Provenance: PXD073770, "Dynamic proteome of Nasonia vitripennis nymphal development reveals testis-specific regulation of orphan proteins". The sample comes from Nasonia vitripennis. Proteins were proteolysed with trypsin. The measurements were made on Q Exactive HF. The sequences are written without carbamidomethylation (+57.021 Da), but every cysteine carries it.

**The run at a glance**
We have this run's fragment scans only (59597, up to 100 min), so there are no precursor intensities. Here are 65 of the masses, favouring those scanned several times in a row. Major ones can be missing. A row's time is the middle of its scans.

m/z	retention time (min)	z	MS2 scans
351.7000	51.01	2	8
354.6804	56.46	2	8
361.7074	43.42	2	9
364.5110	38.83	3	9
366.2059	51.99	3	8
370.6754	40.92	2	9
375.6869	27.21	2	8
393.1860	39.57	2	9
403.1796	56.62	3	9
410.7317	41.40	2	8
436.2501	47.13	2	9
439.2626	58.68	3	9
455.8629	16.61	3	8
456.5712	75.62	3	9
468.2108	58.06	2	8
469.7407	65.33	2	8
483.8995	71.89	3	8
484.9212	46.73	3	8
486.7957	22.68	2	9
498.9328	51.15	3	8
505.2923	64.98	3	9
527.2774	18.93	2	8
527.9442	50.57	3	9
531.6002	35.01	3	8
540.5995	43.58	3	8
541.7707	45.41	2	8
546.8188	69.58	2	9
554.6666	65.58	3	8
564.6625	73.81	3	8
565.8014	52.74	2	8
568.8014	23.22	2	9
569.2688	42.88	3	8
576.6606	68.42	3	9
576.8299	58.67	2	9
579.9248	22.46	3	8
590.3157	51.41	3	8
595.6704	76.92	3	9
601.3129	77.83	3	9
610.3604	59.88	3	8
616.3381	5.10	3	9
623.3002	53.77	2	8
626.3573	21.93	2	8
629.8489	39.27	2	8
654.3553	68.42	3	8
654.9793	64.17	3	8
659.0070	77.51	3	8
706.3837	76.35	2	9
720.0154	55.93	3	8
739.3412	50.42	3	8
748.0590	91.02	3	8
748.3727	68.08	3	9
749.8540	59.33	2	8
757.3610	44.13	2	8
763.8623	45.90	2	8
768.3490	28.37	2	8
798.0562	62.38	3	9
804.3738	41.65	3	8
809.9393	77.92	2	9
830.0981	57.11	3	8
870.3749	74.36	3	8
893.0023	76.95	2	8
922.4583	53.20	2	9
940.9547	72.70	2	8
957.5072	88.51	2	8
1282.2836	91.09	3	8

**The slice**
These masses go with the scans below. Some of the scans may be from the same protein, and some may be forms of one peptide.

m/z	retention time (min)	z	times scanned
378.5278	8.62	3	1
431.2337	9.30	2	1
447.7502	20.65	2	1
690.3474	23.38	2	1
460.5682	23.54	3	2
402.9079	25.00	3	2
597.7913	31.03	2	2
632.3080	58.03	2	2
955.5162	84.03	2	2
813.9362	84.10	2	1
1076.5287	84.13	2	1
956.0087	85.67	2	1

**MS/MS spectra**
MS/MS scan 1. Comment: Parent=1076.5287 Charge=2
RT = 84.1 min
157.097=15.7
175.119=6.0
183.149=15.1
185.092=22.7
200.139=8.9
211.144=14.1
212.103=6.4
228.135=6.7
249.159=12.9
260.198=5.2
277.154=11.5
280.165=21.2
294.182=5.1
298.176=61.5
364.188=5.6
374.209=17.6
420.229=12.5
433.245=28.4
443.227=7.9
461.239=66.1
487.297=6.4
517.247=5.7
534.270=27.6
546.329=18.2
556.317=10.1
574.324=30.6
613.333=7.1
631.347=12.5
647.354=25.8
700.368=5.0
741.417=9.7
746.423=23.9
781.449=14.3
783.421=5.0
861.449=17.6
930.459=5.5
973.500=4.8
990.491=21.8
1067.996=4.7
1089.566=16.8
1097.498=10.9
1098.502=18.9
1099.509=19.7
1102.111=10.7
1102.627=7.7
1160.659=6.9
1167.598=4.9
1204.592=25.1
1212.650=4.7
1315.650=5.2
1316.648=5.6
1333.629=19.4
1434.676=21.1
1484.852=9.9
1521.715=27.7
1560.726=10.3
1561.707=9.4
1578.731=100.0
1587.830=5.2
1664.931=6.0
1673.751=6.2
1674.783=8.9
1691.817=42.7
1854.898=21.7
Best candidate: SPIYLGSTEDVEDVLNCIK (prob. 99%)
Ions assigned:
157.097  a(2)
183.149  PI-28 internal
185.092  b(2)
200.139  LN-28 internal
211.144  PI internal
228.135  LN internal
249.159  IY-28 internal
260.198  y(2)
277.154  IY internal
280.165  b(3)-18
298.176  b(3)
374.209  PIY internal
420.229  y(3)
433.245  a(4)
443.227  b(4)-18
461.239  b(4)
517.247  y(4)-17
534.270  y(4)
546.329  a(5)
556.317  b(5)-18
574.324  b(5)
613.333  b(6)-18
631.347  b(6)
647.354  y(5)
700.368  b(7)-18
746.423  y(6)
861.449  y(7)
930.459  b(9)-18
990.491  y(8)
1089.566  y(9)
1204.592  y(10)
1333.629  y(11)
1434.676  y(12)
1521.715  y(13)
1560.726  y(14)-18
1561.707  y(14)-17
1578.731  y(14)
1674.783  y(15)-17
1691.817  y(15)

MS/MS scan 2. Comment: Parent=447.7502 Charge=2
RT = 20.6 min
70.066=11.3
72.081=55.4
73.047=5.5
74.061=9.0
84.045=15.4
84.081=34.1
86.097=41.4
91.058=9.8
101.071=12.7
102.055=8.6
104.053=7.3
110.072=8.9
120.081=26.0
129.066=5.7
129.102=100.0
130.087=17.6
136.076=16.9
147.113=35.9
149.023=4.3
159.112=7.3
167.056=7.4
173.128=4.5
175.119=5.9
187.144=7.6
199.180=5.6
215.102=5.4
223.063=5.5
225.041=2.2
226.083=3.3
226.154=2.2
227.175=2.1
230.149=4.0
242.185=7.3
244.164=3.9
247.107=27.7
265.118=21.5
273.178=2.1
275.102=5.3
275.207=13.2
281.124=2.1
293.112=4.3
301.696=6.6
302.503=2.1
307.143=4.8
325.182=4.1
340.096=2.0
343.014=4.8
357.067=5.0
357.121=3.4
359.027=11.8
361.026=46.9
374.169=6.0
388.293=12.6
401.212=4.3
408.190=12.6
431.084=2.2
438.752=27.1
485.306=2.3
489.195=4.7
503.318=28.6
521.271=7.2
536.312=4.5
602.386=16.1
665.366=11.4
Best candidate: EYVDLKK (prob. 98%)
Ions assigned:
72.081  imm. V
84.045  imm. E-18
84.081  imm. K-17
86.097  imm. L/I
102.055  a(1)
129.102  y(1)-18
130.087  y(1)-17
136.076  imm. Y
147.113  y(1)
215.102  VD internal
242.185  LK internal
265.118  a(2)
275.102  b(2)-18
275.207  y(2)
293.112  b(2)
301.696  y(5)^2
374.169  b(3)-18
388.293  y(3)
485.306  y(4)-18
489.195  b(4)-18
503.318  y(4)
602.386  y(5)

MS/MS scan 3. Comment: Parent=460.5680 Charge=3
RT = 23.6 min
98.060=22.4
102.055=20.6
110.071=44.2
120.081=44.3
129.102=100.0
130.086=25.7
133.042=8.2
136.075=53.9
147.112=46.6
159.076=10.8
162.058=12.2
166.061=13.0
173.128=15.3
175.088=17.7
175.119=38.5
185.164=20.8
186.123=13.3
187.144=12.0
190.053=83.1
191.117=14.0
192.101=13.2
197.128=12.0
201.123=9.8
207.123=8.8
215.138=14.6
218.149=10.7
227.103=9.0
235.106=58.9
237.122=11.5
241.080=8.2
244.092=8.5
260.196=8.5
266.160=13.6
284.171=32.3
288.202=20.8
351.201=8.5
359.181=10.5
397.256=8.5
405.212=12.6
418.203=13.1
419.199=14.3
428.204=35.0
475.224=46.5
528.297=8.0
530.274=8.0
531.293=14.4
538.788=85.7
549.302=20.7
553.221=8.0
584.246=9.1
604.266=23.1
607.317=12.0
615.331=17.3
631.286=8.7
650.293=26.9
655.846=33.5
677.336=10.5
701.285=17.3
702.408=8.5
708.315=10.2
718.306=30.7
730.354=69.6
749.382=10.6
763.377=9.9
Best candidate: GKIYSINEGNER (prob. 99%)
Ions assigned:
102.055  imm. E
136.075  imm. Y
175.119  y(1)
186.123  b(2)
418.203  y(3)
475.224  y(4)
531.293  b(5)-18
549.302  b(5)
604.266  y(5)
701.285  y(6)-17
718.306  y(6)

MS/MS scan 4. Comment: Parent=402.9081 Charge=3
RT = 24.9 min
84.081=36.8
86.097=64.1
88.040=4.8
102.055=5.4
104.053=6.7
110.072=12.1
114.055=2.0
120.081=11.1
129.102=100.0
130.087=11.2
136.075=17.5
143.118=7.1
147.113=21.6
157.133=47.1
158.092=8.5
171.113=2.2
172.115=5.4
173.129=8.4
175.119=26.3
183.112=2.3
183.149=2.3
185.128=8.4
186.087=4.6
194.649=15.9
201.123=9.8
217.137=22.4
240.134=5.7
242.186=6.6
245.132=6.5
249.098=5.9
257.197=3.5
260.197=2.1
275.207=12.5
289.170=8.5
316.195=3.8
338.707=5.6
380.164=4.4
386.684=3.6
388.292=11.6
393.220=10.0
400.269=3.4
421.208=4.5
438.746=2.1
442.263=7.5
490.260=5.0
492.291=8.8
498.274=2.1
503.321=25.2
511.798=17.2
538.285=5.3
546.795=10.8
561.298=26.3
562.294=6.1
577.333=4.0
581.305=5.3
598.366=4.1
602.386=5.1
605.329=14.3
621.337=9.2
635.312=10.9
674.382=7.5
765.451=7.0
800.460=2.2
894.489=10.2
Compared with scan 2, the neutral mass is about 312.22 Da heavier. The peaks in common include that scan's y(1), y(2), y(3), y(4) and y(5). Shifted by that mass: scan 2's b(2) to 605.329 (b(5) here).
Best candidate: AIKEYVDLKK (prob. 99%)
Ions assigned:
84.081  imm. K-17
86.097  imm. L/I
88.040  imm. D
102.055  imm. E
129.102  y(1)-18
130.087  y(1)-17
136.075  imm. Y
147.113  y(1)
157.133  a(2)
185.128  b(2)
194.649  y(3)^2
257.197  y(2)-18
275.207  y(2)
388.292  y(3)
421.208  KEY internal
438.746  y(7)-18^2
442.263  b(4)
503.321  y(4)
511.798  y(8)^2
577.333  a(5)
602.386  y(5)
605.329  b(5)
765.451  y(6)
894.489  y(7)

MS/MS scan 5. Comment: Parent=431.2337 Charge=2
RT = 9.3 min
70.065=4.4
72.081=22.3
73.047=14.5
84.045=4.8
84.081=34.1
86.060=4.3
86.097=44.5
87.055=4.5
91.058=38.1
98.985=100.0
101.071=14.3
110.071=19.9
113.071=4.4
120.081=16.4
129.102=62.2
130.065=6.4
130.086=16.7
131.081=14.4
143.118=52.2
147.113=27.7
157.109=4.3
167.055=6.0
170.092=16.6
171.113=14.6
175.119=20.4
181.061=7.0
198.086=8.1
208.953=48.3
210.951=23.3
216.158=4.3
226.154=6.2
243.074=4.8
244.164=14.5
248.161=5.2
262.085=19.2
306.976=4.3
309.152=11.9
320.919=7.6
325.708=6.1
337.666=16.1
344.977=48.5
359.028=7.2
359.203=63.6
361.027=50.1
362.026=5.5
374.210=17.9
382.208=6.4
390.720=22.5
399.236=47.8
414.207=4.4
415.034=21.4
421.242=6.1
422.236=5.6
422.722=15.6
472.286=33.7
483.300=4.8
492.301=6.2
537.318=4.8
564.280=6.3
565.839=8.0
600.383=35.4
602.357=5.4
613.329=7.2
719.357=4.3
Best candidate: NM(+15.99)KIPSR (prob. 99%)
Ions assigned:
70.065  imm. P
84.081  imm. K-17
86.097  imm. L/I
87.055  a(1)
157.109  y(1)-18
175.119  y(1)
198.086  b(2)-64
262.085  b(2)
359.203  y(3)
374.210  y(6)^2
399.236  p-64^2
422.722  p-17^2
472.286  y(4)
600.383  y(5)

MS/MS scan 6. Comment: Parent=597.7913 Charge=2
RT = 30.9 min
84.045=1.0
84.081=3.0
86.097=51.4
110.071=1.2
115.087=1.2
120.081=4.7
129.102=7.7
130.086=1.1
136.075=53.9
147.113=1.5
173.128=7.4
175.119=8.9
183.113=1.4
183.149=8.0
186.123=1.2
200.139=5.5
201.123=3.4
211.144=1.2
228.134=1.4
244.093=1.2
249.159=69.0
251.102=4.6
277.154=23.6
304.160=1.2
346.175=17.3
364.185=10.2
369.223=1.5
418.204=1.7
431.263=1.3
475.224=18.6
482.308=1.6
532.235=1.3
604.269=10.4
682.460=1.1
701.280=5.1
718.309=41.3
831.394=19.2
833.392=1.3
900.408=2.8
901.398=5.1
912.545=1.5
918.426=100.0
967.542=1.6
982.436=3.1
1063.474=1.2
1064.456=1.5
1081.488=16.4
Relative to scan 3, the neutral mass is about 185.11 Da lighter. Shared peaks include scan 3's y(1), y(3), y(4), y(5) and y(6). Moved by the same mass: that scan's b(5) to 364.185 (b(3) here).
Best candidate: IYSINEGNER (prob. 99%)
Ions assigned:
84.045  imm. E-18
86.097  imm. L/I
136.075  imm. Y
173.128  SI-28 internal
175.119  y(1)
183.113  SI-18 internal
200.139  IN-28 internal
201.123  SI internal
228.134  IN internal
244.093  NE internal
249.159  a(2)
251.102  YS internal
277.154  b(2)
304.160  y(2)
346.175  b(3)-18
364.185  b(3)
418.204  y(3)
475.224  y(4)
604.269  y(5)
701.280  y(6)-17
718.309  y(6)
831.394  y(7)
900.408  y(8)-18
901.398  y(8)-17
918.426  y(8)
1063.474  y(9)-18
1064.456  y(9)-17
1081.488  y(9)

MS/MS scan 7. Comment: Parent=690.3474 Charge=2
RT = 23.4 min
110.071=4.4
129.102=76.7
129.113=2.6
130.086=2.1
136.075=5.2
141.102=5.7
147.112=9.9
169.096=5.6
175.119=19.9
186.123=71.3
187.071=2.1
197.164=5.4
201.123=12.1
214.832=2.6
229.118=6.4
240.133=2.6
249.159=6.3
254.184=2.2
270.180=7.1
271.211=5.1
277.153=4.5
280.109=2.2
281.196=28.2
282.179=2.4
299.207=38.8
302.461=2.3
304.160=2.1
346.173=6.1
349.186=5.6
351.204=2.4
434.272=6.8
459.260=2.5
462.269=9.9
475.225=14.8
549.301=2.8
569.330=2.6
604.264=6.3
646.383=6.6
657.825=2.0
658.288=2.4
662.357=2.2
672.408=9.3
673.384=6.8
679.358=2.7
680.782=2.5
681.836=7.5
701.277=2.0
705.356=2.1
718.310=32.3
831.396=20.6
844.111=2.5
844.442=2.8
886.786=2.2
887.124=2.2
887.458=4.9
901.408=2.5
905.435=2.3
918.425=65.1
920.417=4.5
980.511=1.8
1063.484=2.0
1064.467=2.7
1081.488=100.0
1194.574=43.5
Same neutral mass as scan 3, at another charge and at about the same time. Recurring here: scan 3's b(2), b(5), y(1), y(4), y(5) and y(6).
Best candidate: GKIYSINEGNER (prob. 99%)
Ions assigned:
129.113  imm. R
136.075  imm. Y
169.096  b(2)-17
175.119  y(1)
186.123  b(2)
187.071  EG internal
201.123  SI internal
249.159  IY-28 internal
271.211  a(3)
277.153  IY internal
281.196  b(3)-18
282.179  b(3)-17
299.207  b(3)
304.160  y(2)
434.272  a(4)
462.269  b(4)
475.225  y(4)
549.301  b(5)
604.264  y(5)
681.836  p-17^2
701.277  y(6)-17
718.310  y(6)
831.396  y(7)
887.458  b(8)-18
918.425  y(8)
1063.484  y(9)-18
1064.467  y(9)-17
1081.488  y(9)
1194.574  y(10)

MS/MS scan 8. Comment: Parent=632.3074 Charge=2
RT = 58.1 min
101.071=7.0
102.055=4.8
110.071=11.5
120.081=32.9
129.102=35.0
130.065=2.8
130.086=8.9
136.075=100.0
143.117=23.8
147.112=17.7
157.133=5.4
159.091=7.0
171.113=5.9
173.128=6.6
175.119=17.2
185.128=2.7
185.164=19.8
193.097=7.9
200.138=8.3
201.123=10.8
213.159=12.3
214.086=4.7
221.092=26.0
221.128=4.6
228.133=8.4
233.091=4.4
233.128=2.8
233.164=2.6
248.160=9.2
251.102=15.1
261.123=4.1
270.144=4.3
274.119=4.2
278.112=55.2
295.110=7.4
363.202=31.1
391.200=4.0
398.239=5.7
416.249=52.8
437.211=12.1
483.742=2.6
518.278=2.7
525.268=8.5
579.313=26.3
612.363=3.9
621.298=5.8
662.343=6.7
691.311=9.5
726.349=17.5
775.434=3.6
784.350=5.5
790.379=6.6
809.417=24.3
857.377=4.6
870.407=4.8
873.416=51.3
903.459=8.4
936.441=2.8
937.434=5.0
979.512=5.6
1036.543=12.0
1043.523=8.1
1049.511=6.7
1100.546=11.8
Best candidate: YGGIFM(+15.99)YPATK (prob. 99%)
Ions assigned:
120.081  imm. F
129.102  y(1)-18
130.086  y(1)-17
136.075  imm. Y
143.117  GI-28 internal
147.112  y(1)
171.113  GI internal
193.097  a(2)
221.092  b(2)
228.133  GGI internal
233.128  YP-28 internal
248.160  y(2)
261.123  YP internal
270.144  PAT internal
278.112  b(3)
295.110  FM(+15.99) internal
363.202  a(4)
391.200  b(4)
398.239  y(4)-18
416.249  y(4)
437.211  y(7)^2
579.313  y(5)
726.349  y(6)
809.417  y(7)-64
873.416  y(7)
1036.543  y(10)-64
1043.523  y(9)
1100.546  y(10)

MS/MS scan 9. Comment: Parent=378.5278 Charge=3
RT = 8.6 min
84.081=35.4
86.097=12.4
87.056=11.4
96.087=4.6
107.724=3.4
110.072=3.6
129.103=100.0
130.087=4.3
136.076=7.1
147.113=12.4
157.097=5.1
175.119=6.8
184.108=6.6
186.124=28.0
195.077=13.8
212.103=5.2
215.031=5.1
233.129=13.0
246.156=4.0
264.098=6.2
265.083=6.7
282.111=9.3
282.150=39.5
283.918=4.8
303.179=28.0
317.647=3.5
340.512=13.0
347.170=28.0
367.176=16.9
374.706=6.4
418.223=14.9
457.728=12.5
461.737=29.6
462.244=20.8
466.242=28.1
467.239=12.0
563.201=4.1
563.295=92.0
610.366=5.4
Best candidate: NPSSGKPYGAR (prob. 99%)
Ions assigned:
84.081  imm. K-17
87.056  a(1)
136.076  imm. Y
175.119  y(1)
184.108  a(2)
186.124  GK internal
195.077  b(2)-17
212.103  b(2)
246.156  y(2)
282.111  b(3)-17
282.150  y(5)^2
303.179  y(3)
340.512  y(10)^3
374.706  y(7)^2
418.223  y(8)^2
461.737  y(9)^2
466.242  y(4)
563.295  y(5)

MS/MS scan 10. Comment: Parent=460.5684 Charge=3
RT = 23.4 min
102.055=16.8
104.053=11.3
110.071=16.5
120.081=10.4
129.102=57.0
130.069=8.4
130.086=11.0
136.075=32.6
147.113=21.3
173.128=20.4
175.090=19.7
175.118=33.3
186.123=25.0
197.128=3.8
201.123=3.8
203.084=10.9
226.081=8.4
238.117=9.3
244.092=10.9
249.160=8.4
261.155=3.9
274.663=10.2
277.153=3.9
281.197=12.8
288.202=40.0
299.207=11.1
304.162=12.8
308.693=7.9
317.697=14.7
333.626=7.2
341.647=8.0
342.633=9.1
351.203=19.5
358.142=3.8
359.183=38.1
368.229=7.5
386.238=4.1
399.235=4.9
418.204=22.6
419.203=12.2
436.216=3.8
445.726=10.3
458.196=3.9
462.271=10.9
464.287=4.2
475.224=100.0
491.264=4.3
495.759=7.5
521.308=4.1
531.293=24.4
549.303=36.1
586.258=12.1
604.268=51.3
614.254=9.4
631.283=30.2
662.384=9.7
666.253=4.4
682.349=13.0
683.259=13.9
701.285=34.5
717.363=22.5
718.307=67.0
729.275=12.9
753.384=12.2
Same precursor as scan 3 and at about the same time. Recurring here: that scan's b(2), b(5), y(1), y(3), y(4), y(5) and y(6).
Best candidate: GKIYSINEGNER (prob. 99%)
Ions assigned:
102.055  imm. E
136.075  imm. Y
173.128  SI-28 internal
175.118  y(1)
186.123  b(2)
201.123  SI internal
226.081  NE-18 internal
238.117  y(4)^2
244.092  NE internal
249.160  IY-28 internal
277.153  IY internal
281.197  b(3)-18
299.207  b(3)
304.162  y(2)
418.204  y(3)
458.196  y(4)-17
462.271  b(4)
475.224  y(4)
521.308  a(5)
531.293  b(5)-18
549.303  b(5)
586.258  y(5)-18
604.268  y(5)
662.384  b(6)
701.285  y(6)-17
718.307  y(6)

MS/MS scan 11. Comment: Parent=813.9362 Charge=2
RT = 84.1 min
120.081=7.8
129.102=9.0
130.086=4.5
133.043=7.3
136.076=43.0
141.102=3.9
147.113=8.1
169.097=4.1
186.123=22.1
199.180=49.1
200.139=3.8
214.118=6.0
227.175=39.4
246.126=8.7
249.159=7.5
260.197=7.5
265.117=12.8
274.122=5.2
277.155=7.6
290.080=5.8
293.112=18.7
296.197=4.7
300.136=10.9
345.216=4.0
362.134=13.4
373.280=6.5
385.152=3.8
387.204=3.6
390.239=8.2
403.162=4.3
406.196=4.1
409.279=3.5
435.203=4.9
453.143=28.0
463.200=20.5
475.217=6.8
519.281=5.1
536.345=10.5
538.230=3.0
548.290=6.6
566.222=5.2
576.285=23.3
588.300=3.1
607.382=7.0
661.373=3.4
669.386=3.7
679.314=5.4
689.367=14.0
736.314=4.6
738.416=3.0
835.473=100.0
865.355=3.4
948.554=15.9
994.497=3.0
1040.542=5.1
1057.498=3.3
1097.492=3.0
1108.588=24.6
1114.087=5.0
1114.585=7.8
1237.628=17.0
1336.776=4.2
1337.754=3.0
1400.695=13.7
Best candidate: LLYECIPMAYIIK (prob. 99%)
Ions assigned:
129.102  y(1)-18
130.086  y(1)-17
133.043  imm. C(cam)
136.076  imm. Y
147.113  y(1)
199.180  a(2)
227.175  b(2)
246.126  CI-28 internal
249.159  LY-28 internal
260.197  y(2)
265.117  YE-28 internal
274.122  CI internal
277.155  LY internal
290.080  EC internal
293.112  YE internal
300.136  PMA internal
373.280  y(3)
385.152  ECI-18 internal
390.239  b(3)
403.162  ECI internal
406.196  LYE internal
453.143  YEC internal
463.200  PMAY internal
519.281  b(4)
536.345  y(4)
576.285  PMAYI internal
607.382  y(5)
679.314  b(5)
689.367  PMAYII internal
738.416  y(6)
835.473  y(7)
948.554  y(8)
1108.588  y(9)
1237.628  y(10)
1400.695  y(11)

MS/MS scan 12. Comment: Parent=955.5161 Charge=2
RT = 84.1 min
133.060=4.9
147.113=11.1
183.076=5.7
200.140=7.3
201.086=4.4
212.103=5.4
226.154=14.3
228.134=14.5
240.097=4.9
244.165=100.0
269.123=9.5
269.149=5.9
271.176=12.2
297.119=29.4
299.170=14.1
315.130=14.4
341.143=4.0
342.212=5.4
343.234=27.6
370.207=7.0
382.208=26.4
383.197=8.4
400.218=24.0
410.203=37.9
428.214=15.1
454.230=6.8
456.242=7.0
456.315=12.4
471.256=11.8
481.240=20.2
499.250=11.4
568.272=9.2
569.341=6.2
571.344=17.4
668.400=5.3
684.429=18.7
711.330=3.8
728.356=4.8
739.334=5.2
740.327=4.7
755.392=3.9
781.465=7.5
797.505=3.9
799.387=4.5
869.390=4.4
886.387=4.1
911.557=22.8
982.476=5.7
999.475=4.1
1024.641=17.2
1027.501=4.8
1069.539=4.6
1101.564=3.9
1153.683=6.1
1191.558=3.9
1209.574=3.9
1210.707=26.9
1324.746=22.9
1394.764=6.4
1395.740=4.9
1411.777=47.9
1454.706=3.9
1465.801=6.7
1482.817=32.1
Best candidate: EAGGLASNGEINILDIVPK (prob. 99%)
Ions assigned:
147.113  y(1)
183.076  b(2)-18
200.140  IN-28 internal
201.086  b(2)
226.154  y(2)-18
228.134  IN internal
240.097  b(3)-18
244.165  y(2)
297.119  b(4)-18
299.170  AGGL internal
315.130  b(4)
343.234  y(3)
400.218  a(5)
410.203  b(5)-18
428.214  b(5)
456.242  NILD internal
456.315  y(4)
471.256  a(6)
481.240  b(6)-18
499.250  b(6)
568.272  b(7)-18
571.344  y(5)
684.429  y(6)
739.334  b(9)-18
740.327  b(9)-17
797.505  y(7)
886.387  b(10)
911.557  y(8)
999.475  b(11)
1024.641  y(9)
1153.683  y(10)
1209.574  b(13)-17
1210.707  y(11)
1324.746  y(12)
1394.764  y(13)-17
1411.777  y(13)
1454.706  b(15)
1465.801  y(14)-17
1482.817  y(14)

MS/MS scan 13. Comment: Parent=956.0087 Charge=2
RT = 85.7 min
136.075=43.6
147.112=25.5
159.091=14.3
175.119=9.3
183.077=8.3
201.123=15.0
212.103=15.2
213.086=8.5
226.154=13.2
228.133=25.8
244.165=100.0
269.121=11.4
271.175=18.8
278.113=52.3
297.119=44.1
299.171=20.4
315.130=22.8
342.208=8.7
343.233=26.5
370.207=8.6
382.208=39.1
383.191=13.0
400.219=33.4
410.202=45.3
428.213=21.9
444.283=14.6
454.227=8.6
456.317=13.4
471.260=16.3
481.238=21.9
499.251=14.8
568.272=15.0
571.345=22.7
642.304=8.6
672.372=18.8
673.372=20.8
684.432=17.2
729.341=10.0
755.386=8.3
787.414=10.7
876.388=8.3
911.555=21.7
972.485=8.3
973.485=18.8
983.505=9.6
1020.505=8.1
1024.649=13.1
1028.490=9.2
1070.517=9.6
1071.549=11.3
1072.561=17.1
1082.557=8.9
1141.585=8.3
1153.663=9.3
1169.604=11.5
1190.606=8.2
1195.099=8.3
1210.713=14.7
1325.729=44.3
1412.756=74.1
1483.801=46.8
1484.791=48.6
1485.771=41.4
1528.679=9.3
Against scan 12, this peptide measures about 0.99 Da heavier. The peaks in common include that scan's y(2), y(3), y(4), y(5), y(6), y(8), y(9) and y(11). Moved by the same mass: scan 12's y(12) to 1325.729, y(13) to 1412.756, y(14) to 1483.801.
Best candidate: EAGGLASN(+0.98)GEINILDIVPK (prob. 99%)
Ions assigned:
147.112  y(1)
183.077  b(2)-18
226.154  y(2)-18
228.133  IN internal
244.165  y(2)
297.119  b(4)-18
299.171  AGGL internal
315.130  b(4)
343.233  y(3)
400.219  a(5)
410.202  b(5)-18
428.213  b(5)
456.317  y(4)
481.238  b(6)-18
499.251  b(6)
568.272  b(7)-18
571.345  y(5)
684.432  y(6)
911.555  y(8)
1024.649  y(9)
1210.713  y(11)
1325.729  y(12)
1412.756  y(13)
1483.801  y(14)
1484.791  y(14) 13C

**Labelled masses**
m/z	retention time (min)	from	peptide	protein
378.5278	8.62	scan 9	NPSSGKPYGAR	Fructose-1,6-bisphosphatase isozyme 2 (A0A7M7IPB6)
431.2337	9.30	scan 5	NM(+15.99)KIPSR	Fructose-1,6-bisphosphatase isozyme 2 (A0A7M7IPB6)
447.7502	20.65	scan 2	EYVDLKK	Fructose-1,6-bisphosphatase isozyme 2 (A0A7M7IPB6)
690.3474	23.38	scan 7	GKIYSINEGNER	Fructose-1,6-bisphosphatase isozyme 2 (A0A7M7IPB6)
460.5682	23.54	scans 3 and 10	GKIYSINEGNER	Fructose-1,6-bisphosphatase isozyme 2 (A0A7M7IPB6)
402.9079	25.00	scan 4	AIKEYVDLKK	Fructose-1,6-bisphosphatase isozyme 2 (A0A7M7IPB6)
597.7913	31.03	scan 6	IYSINEGNER	Fructose-1,6-bisphosphatase isozyme 2 (A0A7M7IPB6)
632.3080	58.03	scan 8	YGGIFM(+15.99)YPATK	Fructose-1,6-bisphosphatase isozyme 2 (A0A7M7IPB6)
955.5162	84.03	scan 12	EAGGLASNGEINILDIVPK	Fructose-1,6-bisphosphatase isozyme 2 (A0A7M7IPB6)
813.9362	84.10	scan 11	LLYECIPMAYIIK	Fructose-1,6-bisphosphatase isozyme 2 (A0A7M7IPB6)
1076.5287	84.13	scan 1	SPIYLGSTEDVEDVLNCIK	Fructose-1,6-bisphosphatase isozyme 2 (A0A7M7IPB6)
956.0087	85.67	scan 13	EAGGLASN(+0.98)GEINILDIVPK	Fructose-1,6-bisphosphatase isozyme 2 (A0A7M7IPB6)

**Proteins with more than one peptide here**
- Scans 1, 2, 3, 4, 5, 6, 7, 8, 9, 10, 11, 12 and 13: 10 peptides of Fructose-1,6-bisphosphatase isozyme 2 (100114529, A0A7M7IPB6). These scans cover residues 203-221, 226-246, 261-271, 280-311 and 317-335 of its 338 residues.